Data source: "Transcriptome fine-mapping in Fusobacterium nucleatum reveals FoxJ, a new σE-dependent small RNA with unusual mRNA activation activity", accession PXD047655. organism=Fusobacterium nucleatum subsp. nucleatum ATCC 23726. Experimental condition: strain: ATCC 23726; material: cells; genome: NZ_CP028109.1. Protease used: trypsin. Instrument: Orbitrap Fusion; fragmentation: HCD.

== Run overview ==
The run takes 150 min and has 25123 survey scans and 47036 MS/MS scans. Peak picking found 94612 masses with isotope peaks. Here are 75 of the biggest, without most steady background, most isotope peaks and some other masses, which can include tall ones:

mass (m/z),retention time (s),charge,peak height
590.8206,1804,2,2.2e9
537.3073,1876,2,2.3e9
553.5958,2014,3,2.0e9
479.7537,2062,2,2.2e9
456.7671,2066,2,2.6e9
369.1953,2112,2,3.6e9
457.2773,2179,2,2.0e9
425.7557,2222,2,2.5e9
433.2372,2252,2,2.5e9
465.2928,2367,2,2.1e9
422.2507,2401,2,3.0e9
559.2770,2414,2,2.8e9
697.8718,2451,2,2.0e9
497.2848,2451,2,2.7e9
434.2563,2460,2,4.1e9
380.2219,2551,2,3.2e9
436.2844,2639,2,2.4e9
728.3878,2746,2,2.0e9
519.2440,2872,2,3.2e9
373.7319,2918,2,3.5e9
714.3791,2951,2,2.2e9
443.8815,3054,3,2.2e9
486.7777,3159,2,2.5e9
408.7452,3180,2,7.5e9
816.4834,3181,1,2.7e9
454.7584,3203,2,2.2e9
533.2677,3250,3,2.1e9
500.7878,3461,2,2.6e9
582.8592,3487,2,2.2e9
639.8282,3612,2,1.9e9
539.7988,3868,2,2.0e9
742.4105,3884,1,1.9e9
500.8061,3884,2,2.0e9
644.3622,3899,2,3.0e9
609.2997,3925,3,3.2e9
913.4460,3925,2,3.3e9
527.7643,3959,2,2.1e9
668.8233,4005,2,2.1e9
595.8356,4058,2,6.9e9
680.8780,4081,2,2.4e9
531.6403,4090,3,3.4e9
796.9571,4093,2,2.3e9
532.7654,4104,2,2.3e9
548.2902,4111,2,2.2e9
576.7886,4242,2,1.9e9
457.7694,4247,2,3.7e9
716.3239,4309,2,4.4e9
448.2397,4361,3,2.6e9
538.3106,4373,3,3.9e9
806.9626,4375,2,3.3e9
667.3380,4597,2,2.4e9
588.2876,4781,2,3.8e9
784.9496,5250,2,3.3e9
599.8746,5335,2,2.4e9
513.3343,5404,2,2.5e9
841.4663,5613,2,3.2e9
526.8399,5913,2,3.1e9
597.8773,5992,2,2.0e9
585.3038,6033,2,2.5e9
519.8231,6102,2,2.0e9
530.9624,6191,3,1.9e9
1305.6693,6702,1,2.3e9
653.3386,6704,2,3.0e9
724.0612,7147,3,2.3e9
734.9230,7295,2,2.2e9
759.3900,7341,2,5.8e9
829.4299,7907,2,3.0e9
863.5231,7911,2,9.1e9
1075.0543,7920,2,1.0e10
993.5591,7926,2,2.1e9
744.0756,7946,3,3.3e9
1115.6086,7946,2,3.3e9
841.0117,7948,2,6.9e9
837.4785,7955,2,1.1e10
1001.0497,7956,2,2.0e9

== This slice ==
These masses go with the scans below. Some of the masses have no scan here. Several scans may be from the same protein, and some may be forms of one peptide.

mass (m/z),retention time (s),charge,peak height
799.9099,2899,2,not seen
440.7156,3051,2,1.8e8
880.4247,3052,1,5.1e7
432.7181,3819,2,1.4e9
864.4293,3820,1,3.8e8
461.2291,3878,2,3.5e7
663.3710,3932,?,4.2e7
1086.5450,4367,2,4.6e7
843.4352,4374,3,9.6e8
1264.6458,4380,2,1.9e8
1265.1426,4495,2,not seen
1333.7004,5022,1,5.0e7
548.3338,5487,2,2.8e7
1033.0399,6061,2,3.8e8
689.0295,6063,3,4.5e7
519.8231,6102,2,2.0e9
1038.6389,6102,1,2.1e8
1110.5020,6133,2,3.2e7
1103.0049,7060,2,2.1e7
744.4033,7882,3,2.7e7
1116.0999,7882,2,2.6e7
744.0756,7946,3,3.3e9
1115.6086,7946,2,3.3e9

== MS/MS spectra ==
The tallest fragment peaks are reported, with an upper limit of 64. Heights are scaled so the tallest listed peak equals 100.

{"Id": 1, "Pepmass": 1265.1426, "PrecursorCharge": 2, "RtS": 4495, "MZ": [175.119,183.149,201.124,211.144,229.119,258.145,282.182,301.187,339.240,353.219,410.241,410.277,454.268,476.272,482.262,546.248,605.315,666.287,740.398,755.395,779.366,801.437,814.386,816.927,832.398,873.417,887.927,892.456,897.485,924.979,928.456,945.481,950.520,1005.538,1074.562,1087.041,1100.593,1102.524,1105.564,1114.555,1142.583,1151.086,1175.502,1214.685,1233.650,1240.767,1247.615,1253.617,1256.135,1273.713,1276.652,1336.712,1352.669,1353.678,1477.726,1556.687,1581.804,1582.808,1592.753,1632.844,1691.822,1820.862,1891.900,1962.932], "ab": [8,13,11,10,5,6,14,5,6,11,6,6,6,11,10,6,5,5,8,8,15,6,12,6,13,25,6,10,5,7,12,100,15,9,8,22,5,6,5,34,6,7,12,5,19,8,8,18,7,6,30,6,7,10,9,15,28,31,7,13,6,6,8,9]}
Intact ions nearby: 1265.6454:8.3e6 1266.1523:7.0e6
Labelled peaks: y4 at 476.27, y5 +E at 605.32, y7 +PV at 801.44, y10 +ERF at 1233.65, y12 +EN(deam) at 1477.73, y13 +D at 1592.75, y14 +V at 1691.82, y15 +E at 1820.86, y16 +A at 1891.90, y17 +A at 1962.93, y19++ +PI at 1087.04, y20++ +K at 1151.09, b2 +EV at 229.12, b4 +KP at 454.27, y2-H2O at 258.15, y20-NH3++ at 1142.58, a2 at 201.12, precursor-H2O++ at 1256.14, internal-PIA at 282.18, internal-KPI at 339.24, internal-PIAA at 353.22, internal-KPIA at 410.28, internal-PIAAE at 482.26
Interpretation: EVKPIAAEVDEN(deam)ERFPVETVEK
Est. probability: 98%
From: Acyl-CoA dehydrogenase, C-terminal domain protein (bcd2, D5RDU9)

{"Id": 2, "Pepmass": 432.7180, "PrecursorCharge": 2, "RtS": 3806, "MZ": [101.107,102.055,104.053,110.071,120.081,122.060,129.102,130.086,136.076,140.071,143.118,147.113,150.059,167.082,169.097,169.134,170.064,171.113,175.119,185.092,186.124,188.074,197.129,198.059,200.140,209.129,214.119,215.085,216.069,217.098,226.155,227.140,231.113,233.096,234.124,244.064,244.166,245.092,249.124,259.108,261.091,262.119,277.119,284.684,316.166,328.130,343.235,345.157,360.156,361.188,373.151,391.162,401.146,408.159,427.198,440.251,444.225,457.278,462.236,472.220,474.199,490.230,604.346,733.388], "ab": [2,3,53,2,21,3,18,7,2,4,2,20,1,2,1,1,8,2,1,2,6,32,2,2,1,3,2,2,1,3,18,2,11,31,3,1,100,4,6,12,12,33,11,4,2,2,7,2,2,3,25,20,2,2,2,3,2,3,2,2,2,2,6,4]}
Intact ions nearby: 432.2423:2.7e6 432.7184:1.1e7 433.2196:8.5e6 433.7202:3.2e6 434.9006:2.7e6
Labelled peaks: y1 +K at 147.11, y2 +P at 244.17, y3 +V at 343.24, y4 +N at 457.28, y5 +F at 604.35, y6 +E at 733.39, b2 +ME at 261.09, b3 +F at 408.16, y1-H2O at 129.10, y1-NH3 at 130.09, y2-H2O at 226.16, y2-NH3 at 227.14, y4-NH3 at 440.25, a2 at 233.10, internal-VP-CO at 169.13, internal-NV-CO at 186.12, internal-VP at 197.13, internal-NV at 214.12, internal-FN-CO at 234.12, internal-EF-CO at 249.12, internal-EF-H2O at 259.11, internal-FN at 262.12, internal-EF at 277.12, internal-FNV at 361.19, internal-EFN-H2O at 373.15, internal-EFN at 391.16, internal-EFNV at 490.23, imm K at 101.11, imm E at 102.06, imm M at 104.05, imm F at 120.08
Interpretation: MEFNVPK
Est. probability: 99%
From: Acyl-CoA dehydrogenase, C-terminal domain protein (bcd2, D5RDU9)

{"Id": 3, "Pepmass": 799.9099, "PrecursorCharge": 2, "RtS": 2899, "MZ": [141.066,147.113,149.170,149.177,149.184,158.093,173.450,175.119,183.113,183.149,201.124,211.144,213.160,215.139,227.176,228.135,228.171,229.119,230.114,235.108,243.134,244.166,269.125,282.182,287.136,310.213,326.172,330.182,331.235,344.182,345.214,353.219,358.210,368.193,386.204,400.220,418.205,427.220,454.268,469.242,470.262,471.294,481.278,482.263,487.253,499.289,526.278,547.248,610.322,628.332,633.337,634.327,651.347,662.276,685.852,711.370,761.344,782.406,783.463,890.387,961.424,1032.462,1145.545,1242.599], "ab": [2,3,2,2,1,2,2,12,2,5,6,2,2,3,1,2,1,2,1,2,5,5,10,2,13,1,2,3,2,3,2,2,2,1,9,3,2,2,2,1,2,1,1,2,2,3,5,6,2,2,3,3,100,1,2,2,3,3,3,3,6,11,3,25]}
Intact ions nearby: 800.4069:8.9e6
Against scan 1, the neutral mass is about 930.47 Da lighter. Recurring here: that scan's b2 and b4. Moved by the same mass: scan 1's y12 to 547.25 (y4 here), y13 to 662.28 (y5 here), y14 to 761.34 (y6 here), y15 to 890.39 (y7 here), y16 to 961.42 (y8 here).
Labelled peaks: y1 +R at 175.12, y3 +NE at 418.21, y4 +E at 547.25, y5 +D at 662.28, y6 +V at 761.34, y7 +E at 890.39, y8 +A at 961.42, y9 +A at 1032.46, y10 +I at 1145.55, y11 +P at 1242.60, y12++ +K at 685.85, b2 +EV at 229.12, b4 +KP at 454.27, y1-NH3 at 158.09, y2-NH3 at 287.14, a2 at 201.12, internal-PIA at 282.18, internal-PIAA at 353.22, internal-PIAAE at 482.26
Interpretation: EVKPIAAEVDENER
Est. probability: 90%
From: Acyl-CoA dehydrogenase, C-terminal domain protein (bcd2, D5RDU9)

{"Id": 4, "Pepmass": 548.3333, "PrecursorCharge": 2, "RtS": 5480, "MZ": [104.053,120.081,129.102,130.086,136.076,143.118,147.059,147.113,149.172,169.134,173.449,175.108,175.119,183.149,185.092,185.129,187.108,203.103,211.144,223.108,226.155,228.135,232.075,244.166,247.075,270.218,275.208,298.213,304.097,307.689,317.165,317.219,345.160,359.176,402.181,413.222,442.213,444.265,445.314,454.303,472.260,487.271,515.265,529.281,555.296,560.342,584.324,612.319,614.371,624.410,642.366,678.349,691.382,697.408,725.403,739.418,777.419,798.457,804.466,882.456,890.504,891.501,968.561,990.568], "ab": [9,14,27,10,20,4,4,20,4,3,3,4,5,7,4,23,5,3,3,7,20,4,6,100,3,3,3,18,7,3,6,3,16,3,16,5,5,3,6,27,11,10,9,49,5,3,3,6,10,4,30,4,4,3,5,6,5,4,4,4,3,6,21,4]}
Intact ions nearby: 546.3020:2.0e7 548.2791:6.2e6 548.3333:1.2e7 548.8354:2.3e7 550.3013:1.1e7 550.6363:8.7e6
Labelled peaks: y1 +K at 147.11, y2 +P at 244.17, y4 +PI at 454.30, y6 +GI at 624.41, b2 +(cam)-IG at 228.14, b4 +IM at 472.26, b5 +G at 529.28, b6 +I at 642.37, b7 +P at 739.42, y1-H2O at 129.10, y1-NH3 at 130.09, y2-H2O at 226.16, a1 at 143.12, a4 at 444.27, a6 at 614.37, internal-IP-CO at 183.15, internal-IP at 211.14, internal-GIMG at 359.18, imm M at 104.05
Interpretation: (cam)-IGIMGIPIPK
Est. probability: 75%
From: Acyl-CoA dehydrogenase, C-terminal domain protein (bcd2, D5RDU9), if the peptide is right

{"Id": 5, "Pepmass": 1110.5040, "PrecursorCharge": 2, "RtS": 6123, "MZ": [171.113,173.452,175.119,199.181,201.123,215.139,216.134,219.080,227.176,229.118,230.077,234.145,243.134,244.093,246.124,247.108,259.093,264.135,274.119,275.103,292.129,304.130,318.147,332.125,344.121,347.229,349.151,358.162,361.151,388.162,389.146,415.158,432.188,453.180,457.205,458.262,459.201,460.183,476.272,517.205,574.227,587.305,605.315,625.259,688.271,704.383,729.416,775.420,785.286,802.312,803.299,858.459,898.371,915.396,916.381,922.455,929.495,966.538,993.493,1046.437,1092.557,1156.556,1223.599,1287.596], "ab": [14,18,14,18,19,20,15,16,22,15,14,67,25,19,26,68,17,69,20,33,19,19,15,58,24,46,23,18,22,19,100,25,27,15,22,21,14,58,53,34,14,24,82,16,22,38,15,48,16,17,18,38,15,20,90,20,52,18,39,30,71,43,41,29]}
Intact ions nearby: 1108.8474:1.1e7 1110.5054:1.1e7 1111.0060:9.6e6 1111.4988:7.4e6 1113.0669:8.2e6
Labelled peaks: y2 +SK at 234.15, y3 +L at 347.23, y4 +E at 476.27, y5 +E at 605.32, y6 +V at 704.38, y7 +A at 775.42, y8 +M(ox) at 922.46, y9 +A at 993.49, y10 +Y at 1156.56, y11 +M at 1287.60, b2 +QY at 292.13, b3 +G at 349.15, y2-H2O at 216.13, y4-H2O at 458.26, y5-H2O at 587.31, y8-CH4SO at 858.46, y9-CH4SO at 929.50, y10-CH4SO at 1092.56, y11-CH4SO at 1223.60, b2-H2O at 274.12, b2-NH3 at 275.10, b3-NH3 at 332.13, b4-H2O at 388.16, b4-NH3 at 389.15, b5-H2O at 459.20, b5-NH3 at 460.18, b6-NH3 at 517.21, b7-NH3 at 574.23, b8-H2O at 688.27, b9-H2O at 802.31, b9-NH3 at 803.30, b10-H2O at 915.40, b10-NH3 at 916.38, b11-H2O at 1046.44, a2 at 264.14, internal-AV at 171.11, internal-LS at 201.12, internal-EL-CO at 215.14, internal-AM(ox) at 219.08, internal-VE at 229.12, internal-DN at 230.08, internal-EL at 243.13, internal-EE at 259.09, internal-M(ox)AV at 318.15, internal-GGDN at 344.12, internal-VEE at 358.16, internal-YAM(ox)A at 453.18
Interpretation: QYGGAGGDNLMYAM(ox)AVEELSK
Est. probability: 99%
From: Acyl-CoA dehydrogenase, C-terminal domain protein (bcd2, D5RDU9)

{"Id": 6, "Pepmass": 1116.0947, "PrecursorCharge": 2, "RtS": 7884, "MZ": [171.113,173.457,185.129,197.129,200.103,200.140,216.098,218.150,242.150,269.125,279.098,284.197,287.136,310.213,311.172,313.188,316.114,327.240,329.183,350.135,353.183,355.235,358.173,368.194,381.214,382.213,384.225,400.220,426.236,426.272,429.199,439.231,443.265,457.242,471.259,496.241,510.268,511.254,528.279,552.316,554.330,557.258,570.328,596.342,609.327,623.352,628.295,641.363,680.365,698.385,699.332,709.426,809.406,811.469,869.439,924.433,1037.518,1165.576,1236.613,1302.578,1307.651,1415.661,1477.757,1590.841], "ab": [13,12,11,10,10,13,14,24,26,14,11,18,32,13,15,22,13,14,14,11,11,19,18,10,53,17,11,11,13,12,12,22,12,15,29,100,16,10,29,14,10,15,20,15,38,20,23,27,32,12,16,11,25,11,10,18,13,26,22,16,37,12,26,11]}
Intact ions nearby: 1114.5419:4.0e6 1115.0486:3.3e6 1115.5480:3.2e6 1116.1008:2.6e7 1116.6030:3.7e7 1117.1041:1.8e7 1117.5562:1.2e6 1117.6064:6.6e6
Labelled peaks: y2 +AK at 218.15, y3 +Y at 381.21, y4 +N(deam) at 496.24, y5 +I at 609.33, y6 +A at 680.37, y7 +E at 809.41, y8 +D at 924.43, y9 +L at 1037.52, y11 +GA at 1165.58, y12 +A at 1236.61, y13 +A at 1307.65, y15 +GI at 1477.76, y16 +L at 1590.84, b2 +IG at 171.11, b3 +I at 284.20, b4 +A at 355.24, b6 +SQ at 570.33, b7 +A at 641.36, b9 +LG at 811.47, y2-H2O at 200.14, b6-H2O at 552.32, b7-H2O at 623.35, a4 at 327.24, internal-IA at 185.13, internal-QA at 200.10, internal-SQ at 216.10, internal-GIA at 242.15, internal-ASQ-H2O at 269.13, internal-N(deam)Y at 279.10, internal-ASQ at 287.14, internal-QAL at 313.19, internal-DEA at 316.11, internal-GIAS at 329.18, internal-N(deam)YA at 350.14, internal-ASQA at 358.17, internal-IASQ at 400.22, internal-ALDE at 429.20
Interpretation: IGIASQALGIAAGALDEAIN(deam)YAK
Est. probability: 99%
From: Acyl-CoA dehydrogenase, C-terminal domain protein (bcd2, D5RDU9)

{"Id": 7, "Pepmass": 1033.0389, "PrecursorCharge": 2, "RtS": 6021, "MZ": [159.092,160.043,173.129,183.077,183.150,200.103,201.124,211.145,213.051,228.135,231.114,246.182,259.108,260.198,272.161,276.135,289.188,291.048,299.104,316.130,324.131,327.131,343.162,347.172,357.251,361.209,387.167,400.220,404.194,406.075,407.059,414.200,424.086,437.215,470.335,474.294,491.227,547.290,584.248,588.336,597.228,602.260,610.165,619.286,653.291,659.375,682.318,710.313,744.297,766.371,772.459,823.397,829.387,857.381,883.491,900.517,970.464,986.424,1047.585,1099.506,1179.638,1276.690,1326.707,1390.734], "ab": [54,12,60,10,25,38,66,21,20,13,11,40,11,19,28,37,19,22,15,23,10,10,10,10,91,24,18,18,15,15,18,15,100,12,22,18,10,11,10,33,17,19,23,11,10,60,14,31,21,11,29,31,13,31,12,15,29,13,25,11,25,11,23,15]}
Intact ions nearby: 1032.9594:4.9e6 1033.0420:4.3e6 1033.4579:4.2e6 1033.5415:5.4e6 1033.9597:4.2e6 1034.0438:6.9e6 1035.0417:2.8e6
Labelled peaks: y2 +VK at 246.18, y3 +D at 361.21, y4 +L at 474.29, y5 +N at 588.34, y6 +A at 659.38, y7 +I at 772.46, y8 +Q at 900.52, y9 +F at 1047.59, y11 +TQ at 1276.69, y12 +N at 1390.73, b2 +SL at 201.12, b3 +A at 272.16, b4 +Q at 400.22, b5 +F at 547.29, y8-NH3 at 883.49, a2 at 173.13, internal-NLD at 343.16, internal-AQF at 347.17, internal-QFQ at 404.19, internal-ANLD at 414.20, internal-FQNT at 491.23
Interpretation: SLAQFQNTQFQIANLDVK
Est. probability: 99%
From: Acyl-CoA dehydrogenase, C-terminal domain protein (bcd2, D5RDU9)

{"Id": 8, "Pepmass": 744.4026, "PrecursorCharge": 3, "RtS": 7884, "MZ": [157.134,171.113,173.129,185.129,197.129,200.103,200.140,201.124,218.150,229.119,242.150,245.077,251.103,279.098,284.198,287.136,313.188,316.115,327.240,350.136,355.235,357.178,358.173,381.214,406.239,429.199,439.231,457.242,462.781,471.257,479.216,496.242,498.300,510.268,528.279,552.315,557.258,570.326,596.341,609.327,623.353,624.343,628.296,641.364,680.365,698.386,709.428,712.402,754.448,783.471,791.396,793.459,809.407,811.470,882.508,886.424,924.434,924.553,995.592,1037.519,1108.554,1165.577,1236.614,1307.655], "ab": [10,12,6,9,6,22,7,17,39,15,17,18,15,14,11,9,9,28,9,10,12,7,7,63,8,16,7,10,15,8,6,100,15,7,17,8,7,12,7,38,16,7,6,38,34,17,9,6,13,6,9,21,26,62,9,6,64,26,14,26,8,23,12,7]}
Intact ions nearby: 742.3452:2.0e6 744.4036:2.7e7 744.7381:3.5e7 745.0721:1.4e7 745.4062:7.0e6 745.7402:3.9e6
Same neutral mass as scan 6, in a different charge state and at about the same time. Shared peaks include that scan's y5, y6, y7, y8, y9, y11, y12 and y13.
Labelled peaks: y2 +AK at 218.15, y3 +Y at 381.21, y4 +N(deam) at 496.24, y5 +I at 609.33, y6 +A at 680.37, y7 +E at 809.41, y8 +D at 924.43, y9 +L at 1037.52, y10 +A at 1108.55, y11 +G at 1165.58, y12 +A at 1236.61, y13 +A at 1307.66, b2 +IG at 171.11, b3 +I at 284.20, b4 +A at 355.24, b6 +SQ at 570.33, b7 +A at 641.36, b8 +L at 754.45, b9 +G at 811.47, b10 +I at 924.55, b11 +A at 995.59, y2-H2O at 200.14, y2-NH3 at 201.12, y4-NH3 at 479.22, y7-H2O at 791.40, b6-H2O at 552.32, b7-H2O at 623.35, b7-NH3 at 624.34, b9-H2O at 793.46, a4 at 327.24, a9 at 783.47, internal-IA-CO at 157.13, internal-IA at 185.13, internal-QA at 200.10, internal-LD at 229.12, internal-GIA at 242.15, internal-DE at 245.08, internal-N(deam)Y-CO at 251.10, internal-N(deam)Y at 279.10, internal-ASQ at 287.14, internal-QAL at 313.19, internal-DEA at 316.12, internal-N(deam)YA at 350.14, internal-GALD at 357.18, internal-ASQA at 358.17, internal-ALDE at 429.20
Interpretation: IGIASQALGIAAGALDEAIN(deam)YAK
Est. probability: 99%
From: Acyl-CoA dehydrogenase, C-terminal domain protein (bcd2, D5RDU9)

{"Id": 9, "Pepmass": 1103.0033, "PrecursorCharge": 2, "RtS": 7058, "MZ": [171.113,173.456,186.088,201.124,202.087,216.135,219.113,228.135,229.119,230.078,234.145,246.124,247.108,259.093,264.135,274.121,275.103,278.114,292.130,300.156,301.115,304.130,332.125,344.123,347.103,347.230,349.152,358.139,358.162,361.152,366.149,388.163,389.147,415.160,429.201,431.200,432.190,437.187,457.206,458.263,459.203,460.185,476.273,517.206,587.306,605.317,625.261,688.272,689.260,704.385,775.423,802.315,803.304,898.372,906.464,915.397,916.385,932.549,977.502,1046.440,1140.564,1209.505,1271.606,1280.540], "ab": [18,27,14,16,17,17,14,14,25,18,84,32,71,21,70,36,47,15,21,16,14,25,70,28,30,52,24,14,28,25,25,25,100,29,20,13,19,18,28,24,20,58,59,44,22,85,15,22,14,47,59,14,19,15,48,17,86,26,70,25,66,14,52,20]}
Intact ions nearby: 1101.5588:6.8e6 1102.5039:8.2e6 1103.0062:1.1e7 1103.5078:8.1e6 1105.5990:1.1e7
Labelled peaks: y2 +SK at 234.15, y3 +L at 347.23, y4 +E at 476.27, y5 +E at 605.32, y6 +V at 704.39, y7 +A at 775.42, y8 +M at 906.46, y9 +A at 977.50, y10 +Y at 1140.56, y11 +M at 1271.61, b2 +QY at 292.13, b3 +G at 349.15, y2-H2O at 216.14, y4-H2O at 458.26, y5-H2O at 587.31, b2-H2O at 274.12, b2-NH3 at 275.10, b3-NH3 at 332.13, b4-H2O at 388.16, b4-NH3 at 389.15, b5-H2O at 459.20, b5-NH3 at 460.19, b6-NH3 at 517.21, b8-H2O at 688.27, b8-NH3 at 689.26, b9-H2O at 802.32, b9-NH3 at 803.30, b10-H2O at 915.40, b10-NH3 at 916.39, b11-H2O at 1046.44, b12-H2O at 1209.51, b13-H2O at 1280.54, a2 at 264.14, internal-AV at 171.11, internal-GGA at 186.09, internal-LS at 201.12, internal-NL at 228.14, internal-VE at 229.12, internal-DN at 230.08, internal-EE at 259.09, internal-YGG at 278.11, internal-AVE at 300.16, internal-AGGD at 301.12, internal-GGDN at 344.12, internal-VEE at 358.16, internal-MYA at 366.15, internal-AVEE at 429.20, internal-MAVE at 431.20, internal-YAMA at 437.19
Interpretation: QYGGAGGDNLMYAMAVEELSK selected as M+1
Est. probability: 90%
From: Acyl-CoA dehydrogenase, C-terminal domain protein (bcd2, D5RDU9)

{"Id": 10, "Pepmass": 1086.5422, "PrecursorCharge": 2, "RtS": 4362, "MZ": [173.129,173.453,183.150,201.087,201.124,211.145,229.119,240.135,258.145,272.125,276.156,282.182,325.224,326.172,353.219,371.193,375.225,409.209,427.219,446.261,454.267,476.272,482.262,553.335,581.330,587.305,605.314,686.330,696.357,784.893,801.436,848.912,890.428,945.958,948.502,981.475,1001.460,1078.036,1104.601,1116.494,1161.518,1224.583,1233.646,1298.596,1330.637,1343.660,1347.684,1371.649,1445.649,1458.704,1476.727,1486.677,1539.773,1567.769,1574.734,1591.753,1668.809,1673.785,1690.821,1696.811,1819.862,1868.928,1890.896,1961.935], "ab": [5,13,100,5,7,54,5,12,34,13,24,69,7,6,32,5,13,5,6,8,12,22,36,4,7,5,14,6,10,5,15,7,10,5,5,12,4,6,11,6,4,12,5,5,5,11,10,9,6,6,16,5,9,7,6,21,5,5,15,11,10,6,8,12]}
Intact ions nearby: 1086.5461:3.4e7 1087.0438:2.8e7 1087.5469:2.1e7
Compared with scan 1, this peptide measures about 357.20 Da lighter. Recurring here: scan 1's y4, y5, y7 and y10.
Labelled peaks: y2 +EK at 276.16, y3 +V at 375.23, y4 +T at 476.27, y5 +E at 605.31, y7 +PV at 801.44, y8 +F at 948.50, y9 +R at 1104.60, y10 +E at 1233.65, y11 +N at 1347.68, y12 +E at 1476.73, y13 +D at 1591.75, y14 +V at 1690.82, y15 +E at 1819.86, y16 +A at 1890.90, y16++ at 945.96, y17 +A at 1961.94, y17++ at 981.48, b2 +PI at 211.15, b3 +A at 282.18, b4 +A at 353.22, b5 +E at 482.26, b6 +V at 581.33, b7 +D at 696.36, b11 at 1224.58, b12 +F at 1371.65, b12++ at 686.33, b14 +PV at 1567.77, b15 +E at 1696.81, b15++ at 848.91, y2-H2O at 258.15, y5-H2O at 587.31, y12-H2O at 1458.70, y13-NH3 at 1574.73, y14-NH3 at 1673.79, b16-H2O++ at 890.43, a2 at 183.15, a4 at 325.22, a5 at 454.27, a6 at 553.34, a12 at 1343.66, a14 at 1539.77, precursor-NH3++ at 1078.04, internal-TV-CO at 173.13, internal-AE at 201.09, internal-TV at 201.12, internal-EV at 229.12, internal-AAE at 272.13, internal-PVE at 326.17, internal-AAEV at 371.19, internal-PVET at 427.22
Interpretation: PIAAEVDENERFPVETVEK
Est. probability: 99%
From: Acyl-CoA dehydrogenase, C-terminal domain protein (bcd2, D5RDU9)

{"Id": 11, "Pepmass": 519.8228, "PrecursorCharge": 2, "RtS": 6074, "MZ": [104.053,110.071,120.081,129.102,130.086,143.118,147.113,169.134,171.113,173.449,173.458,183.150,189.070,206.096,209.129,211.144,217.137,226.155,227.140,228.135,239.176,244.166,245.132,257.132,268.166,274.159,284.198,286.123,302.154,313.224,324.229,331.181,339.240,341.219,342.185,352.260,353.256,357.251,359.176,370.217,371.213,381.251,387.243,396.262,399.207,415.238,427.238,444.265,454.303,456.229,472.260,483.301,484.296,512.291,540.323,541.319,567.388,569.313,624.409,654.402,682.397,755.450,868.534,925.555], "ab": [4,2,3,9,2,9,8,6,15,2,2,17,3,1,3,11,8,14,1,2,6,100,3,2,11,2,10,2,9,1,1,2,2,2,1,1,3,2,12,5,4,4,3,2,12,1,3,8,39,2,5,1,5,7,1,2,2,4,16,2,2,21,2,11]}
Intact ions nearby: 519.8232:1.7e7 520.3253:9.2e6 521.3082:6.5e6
Labelled peaks: y1 +K at 147.11, y2 +P at 244.17, y3 +I at 357.25, y4 +P at 454.30, y5 +I at 567.39, y6 +G at 624.41, y7 +M at 755.45, y8 +I at 868.53, y9 +G at 925.56, b2 +IG at 171.11, b3 +I at 284.20, b4 +M at 415.24, b5 +G at 472.26, b7 +IP at 682.40, y1-H2O at 129.10, y1-NH3 at 130.09, y2-H2O at 226.16, y2-NH3 at 227.14, y3-H2O at 339.24, a2 at 143.12, a4 at 387.24, a5 at 444.27, a7 at 654.40, internal-IP-CO at 183.15, internal-MG at 189.07, internal-IP at 211.14, internal-IM-CO at 217.14, internal-IM at 245.13, internal-GIP at 268.17, internal-GIM at 302.15, internal-IPI at 324.23, internal-GIMG at 359.18, internal-GIPI at 381.25, internal-MGIP at 399.21, imm M at 104.05
Interpretation: IGIMGIPIPK
Est. probability: 99%
From: Acyl-CoA dehydrogenase, C-terminal domain protein (bcd2, D5RDU9)

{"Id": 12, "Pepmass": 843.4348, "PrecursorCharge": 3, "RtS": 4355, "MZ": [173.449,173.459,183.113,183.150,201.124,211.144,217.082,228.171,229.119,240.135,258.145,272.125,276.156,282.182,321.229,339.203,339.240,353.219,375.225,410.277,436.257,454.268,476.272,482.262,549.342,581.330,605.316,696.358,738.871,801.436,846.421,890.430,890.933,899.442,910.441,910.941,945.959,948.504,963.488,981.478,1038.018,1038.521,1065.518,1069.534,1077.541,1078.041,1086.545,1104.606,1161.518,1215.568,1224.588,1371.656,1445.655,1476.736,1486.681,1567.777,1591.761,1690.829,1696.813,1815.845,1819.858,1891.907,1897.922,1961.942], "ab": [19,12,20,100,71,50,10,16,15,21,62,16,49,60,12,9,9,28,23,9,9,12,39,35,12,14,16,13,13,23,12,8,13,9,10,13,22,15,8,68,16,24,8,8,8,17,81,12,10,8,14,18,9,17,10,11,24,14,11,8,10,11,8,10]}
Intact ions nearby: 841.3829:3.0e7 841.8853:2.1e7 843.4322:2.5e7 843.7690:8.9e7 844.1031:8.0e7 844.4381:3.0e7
Against scan 1, this peptide measures about 0.99 Da lighter. Recurring here: that scan's b2, b4, y4, y5 and y7. Moved by the same mass: that scan's y12 to 1476.74, y13 to 1591.76, y14 to 1690.83, y15 to 1819.86, y17 to 1961.94.
Labelled peaks: y2 +EK at 276.16, y3 +V at 375.23, y4 +T at 476.27, y5 +E at 605.32, y7 +PV at 801.44, y8 +F at 948.50, y9 +R at 1104.61, y12 +ENE at 1476.74, y12++ at 738.87, y13 +D at 1591.76, y14 +V at 1690.83, y15 +E at 1819.86, y15++ at 910.44, y16++ +A at 945.96, y17 +A at 1961.94, y17++ at 981.48, y18++ +I at 1038.02, y19++ +P at 1086.55, b2 +EV at 229.12, b4 +KP at 454.27, b19++ at 1077.54, y2-H2O at 258.15, y19-NH3++ at 1078.04, b3-H2O at 339.20, b4-H2O at 436.26, b5-H2O at 549.34, a2 at 201.12, internal-PI-CO at 183.15, internal-PI at 211.14, internal-VK at 228.17, internal-AAE at 272.13, internal-PIA at 282.18, internal-KPI at 339.24, internal-PIAA at 353.22, internal-KPIA at 410.28, internal-PIAAE at 482.26, internal-PIAAEV at 581.33, y15++ isotope at 910.94, y18++ isotope at 1038.52
Interpretation: EVKPIAAEVDENERFPVETVEK
Est. probability: 99%
From: Acyl-CoA dehydrogenase, C-terminal domain protein (bcd2, D5RDU9)

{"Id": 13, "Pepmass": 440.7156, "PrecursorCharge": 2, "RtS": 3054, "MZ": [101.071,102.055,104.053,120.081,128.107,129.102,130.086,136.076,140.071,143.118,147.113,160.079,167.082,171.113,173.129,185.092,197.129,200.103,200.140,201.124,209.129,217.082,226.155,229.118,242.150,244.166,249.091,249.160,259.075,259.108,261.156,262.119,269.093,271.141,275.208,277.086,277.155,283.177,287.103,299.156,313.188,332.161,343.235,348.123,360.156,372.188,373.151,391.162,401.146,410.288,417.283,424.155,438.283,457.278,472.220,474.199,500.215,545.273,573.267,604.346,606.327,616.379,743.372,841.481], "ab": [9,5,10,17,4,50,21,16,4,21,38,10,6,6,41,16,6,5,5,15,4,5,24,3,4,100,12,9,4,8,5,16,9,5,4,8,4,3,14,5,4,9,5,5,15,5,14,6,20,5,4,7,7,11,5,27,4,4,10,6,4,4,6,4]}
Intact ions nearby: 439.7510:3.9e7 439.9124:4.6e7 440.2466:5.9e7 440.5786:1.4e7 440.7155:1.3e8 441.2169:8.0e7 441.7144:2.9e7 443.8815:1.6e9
Against scan 2, this peptide measures about 16.00 Da heavier. The peaks in common include that scan's y1, y2, y3, y4 and y5. Moved by the same mass: scan 2's b2 to 277.09, b3 to 424.16.
Labelled peaks: y1 +K at 147.11, y2 +P at 244.17, y3 +V at 343.24, y4 +N at 457.28, y5 +F at 604.35, b2 +M(ox)E at 277.09, b3 +F at 424.16, y1-H2O at 129.10, y1-NH3 at 130.09, y2-H2O at 226.16, b2-H2O at 259.08, b3-CH4SO at 360.16, b4-CH4SO at 474.20, b5-CH4SO at 573.27, a2 at 249.09, internal-EFN-H2O at 373.15, internal-EFN at 391.16, imm E at 102.06, imm M at 104.05, imm F at 120.08
Interpretation: M(ox)EFNVPK
Est. probability: 99%
From: Acyl-CoA dehydrogenase, C-terminal domain protein (bcd2, D5RDU9)

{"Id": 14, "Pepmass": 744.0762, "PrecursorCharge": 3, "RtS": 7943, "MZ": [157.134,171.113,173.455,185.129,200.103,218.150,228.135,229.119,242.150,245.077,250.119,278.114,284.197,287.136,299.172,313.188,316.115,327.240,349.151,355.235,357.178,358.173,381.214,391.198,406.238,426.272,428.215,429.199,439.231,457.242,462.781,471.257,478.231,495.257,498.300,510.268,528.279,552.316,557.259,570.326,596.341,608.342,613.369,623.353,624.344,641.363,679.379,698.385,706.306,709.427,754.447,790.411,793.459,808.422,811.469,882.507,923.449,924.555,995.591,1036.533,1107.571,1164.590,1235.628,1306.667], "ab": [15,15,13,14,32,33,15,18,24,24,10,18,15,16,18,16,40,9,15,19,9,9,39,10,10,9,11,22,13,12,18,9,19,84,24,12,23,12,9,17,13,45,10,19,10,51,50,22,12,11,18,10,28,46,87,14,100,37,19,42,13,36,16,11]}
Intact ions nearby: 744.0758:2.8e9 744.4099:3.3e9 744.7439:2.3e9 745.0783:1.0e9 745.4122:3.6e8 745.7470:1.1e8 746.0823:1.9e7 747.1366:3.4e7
Compared with scan 6, this peptide measures about 0.97 Da lighter. Recurring here: scan 6's b2, b3, b4, b6, b7, b9, y2 and y3. Moved by the same mass: scan 6's y7 to 808.42, y8 to 923.45, y9 to 1036.53, y11 to 1164.59, y12 to 1235.63.
Labelled peaks: y2 +AK at 218.15, y3 +Y at 381.21, y4 +N at 495.26, y5 +I at 608.34, y6 +A at 679.38, y7 +E at 808.42, y8 +D at 923.45, y9 +L at 1036.53, y10 +A at 1107.57, y11 +G at 1164.59, y12 +A at 1235.63, y13 +A at 1306.67, b2 +IG at 171.11, b3 +I at 284.20, b4 +A at 355.24, b6 +SQ at 570.33, b7 +A at 641.36, b8 +L at 754.45, b9 +G at 811.47, b10 +I at 924.56, b11 +A at 995.59, y4-NH3 at 478.23, y7-H2O at 790.41, b6-H2O at 552.32, b7-H2O at 623.35, b9-H2O at 793.46, a4 at 327.24, a7 at 613.37, internal-IA-CO at 157.13, internal-IA at 185.13, internal-QA at 200.10, internal-IN at 228.14, internal-LD at 229.12, internal-GIA at 242.15, internal-DE at 245.08, internal-NY-CO at 250.12, internal-NY at 278.11, internal-ASQ at 287.14, internal-AIN at 299.17, internal-QAL at 313.19, internal-DEA at 316.12, internal-NYA at 349.15, internal-GALD at 357.18, internal-ASQA at 358.17, internal-INY at 391.20, internal-EAIN at 428.22, internal-ALDE at 429.20
Interpretation: IGIASQALGIAAGALDEAINYAK
Est. probability: 99%
From: Acyl-CoA dehydrogenase, C-terminal domain protein (bcd2, D5RDU9)

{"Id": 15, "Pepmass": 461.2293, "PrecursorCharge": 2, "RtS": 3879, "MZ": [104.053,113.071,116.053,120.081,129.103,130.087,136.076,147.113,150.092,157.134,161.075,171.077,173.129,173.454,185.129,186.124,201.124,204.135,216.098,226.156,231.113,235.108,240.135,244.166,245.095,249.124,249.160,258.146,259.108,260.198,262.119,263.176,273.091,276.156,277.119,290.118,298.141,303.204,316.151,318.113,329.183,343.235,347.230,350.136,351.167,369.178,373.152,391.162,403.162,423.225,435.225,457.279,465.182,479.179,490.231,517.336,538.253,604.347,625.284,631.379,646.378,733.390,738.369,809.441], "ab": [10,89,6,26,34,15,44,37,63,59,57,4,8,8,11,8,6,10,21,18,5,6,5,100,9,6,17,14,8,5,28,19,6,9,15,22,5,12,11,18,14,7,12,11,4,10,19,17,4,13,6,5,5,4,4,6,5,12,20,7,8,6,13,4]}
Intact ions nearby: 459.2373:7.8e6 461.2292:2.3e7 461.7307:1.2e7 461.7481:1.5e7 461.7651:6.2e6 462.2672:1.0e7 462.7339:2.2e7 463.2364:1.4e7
Compared with scan 2, the neutral mass is about 57.02 Da heavier. Recurring here: scan 2's y1, y2, y3, y4, y5 and y6. Shifted by that mass: scan 2's b2 to 318.11, b3 to 465.18.
Labelled peaks: y1 +K at 147.11, y2 +P at 244.17, y3 +V at 343.24, y4 +N at 457.28, y5 +F at 604.35, y6 +E at 733.39, b2 +(cam)-ME at 318.11, b3 +F at 465.18, y1-H2O at 129.10, y1-NH3 at 130.09, y2-H2O at 226.16, a1 at 161.08, a2 at 290.12, internal-EFN-H2O at 373.15, internal-EFN at 391.16, internal-EFNV at 490.23, imm M at 104.05, imm F at 120.08
Interpretation: (cam)-MEFNVPK
Est. probability: 75%
Could also be: M(cam)EFNVPK [15%]
The site of the modification is ambiguous.
From: Acyl-CoA dehydrogenase, C-terminal domain protein (bcd2, D5RDU9)

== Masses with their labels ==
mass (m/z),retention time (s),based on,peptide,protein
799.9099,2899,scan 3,EVKPIAAEVDENER,bcd2
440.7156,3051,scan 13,M(ox)EFNVPK,bcd2
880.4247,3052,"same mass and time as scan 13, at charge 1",M(ox)EFNVPK,bcd2
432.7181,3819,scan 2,MEFNVPK,bcd2
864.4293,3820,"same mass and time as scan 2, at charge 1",MEFNVPK,bcd2
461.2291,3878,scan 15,(cam)-MEFNVPK (site uncertain),bcd2
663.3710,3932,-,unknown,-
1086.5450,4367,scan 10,PIAAEVDENERFPVETVEK,bcd2
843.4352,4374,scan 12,EVKPIAAEVDENERFPVETVEK,bcd2
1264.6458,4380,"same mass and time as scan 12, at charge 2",EVKPIAAEVDENERFPVETVEK,bcd2
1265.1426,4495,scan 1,EVKPIAAEVDEN(deam)ERFPVETVEK,bcd2
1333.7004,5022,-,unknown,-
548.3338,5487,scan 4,(cam)-IGIMGIPIPK (uncertain),"bcd2, if the peptide is right"
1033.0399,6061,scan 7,SLAQFQNTQFQIANLDVK,bcd2
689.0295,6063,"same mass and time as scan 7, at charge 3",SLAQFQNTQFQIANLDVK,bcd2
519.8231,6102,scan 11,IGIMGIPIPK,bcd2
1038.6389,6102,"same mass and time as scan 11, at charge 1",IGIMGIPIPK,bcd2
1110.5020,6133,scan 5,QYGGAGGDNLMYAM(ox)AVEELSK,bcd2
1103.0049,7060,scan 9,QYGGAGGDNLMYAMAVEELSK selected as M+1,bcd2
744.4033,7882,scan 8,IGIASQALGIAAGALDEAIN(deam)YAK,bcd2
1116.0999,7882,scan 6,IGIASQALGIAAGALDEAIN(deam)YAK,bcd2
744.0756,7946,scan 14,IGIASQALGIAAGALDEAINYAK,bcd2
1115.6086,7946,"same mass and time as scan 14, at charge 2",IGIASQALGIAAGALDEAINYAK,bcd2

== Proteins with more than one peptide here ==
- Scans 1, 2, 3, 5, 6, 7, 8, 9, 10, 11, 12, 13, 14 and 15: 8 peptides of Acyl-CoA dehydrogenase, C-terminal domain protein (bcd2, D5RDU9). These scans cover residues 1-7, 23-44, 48-78, 246-268 and 276-293 of its 381 residues. Scan 4 may belong here too.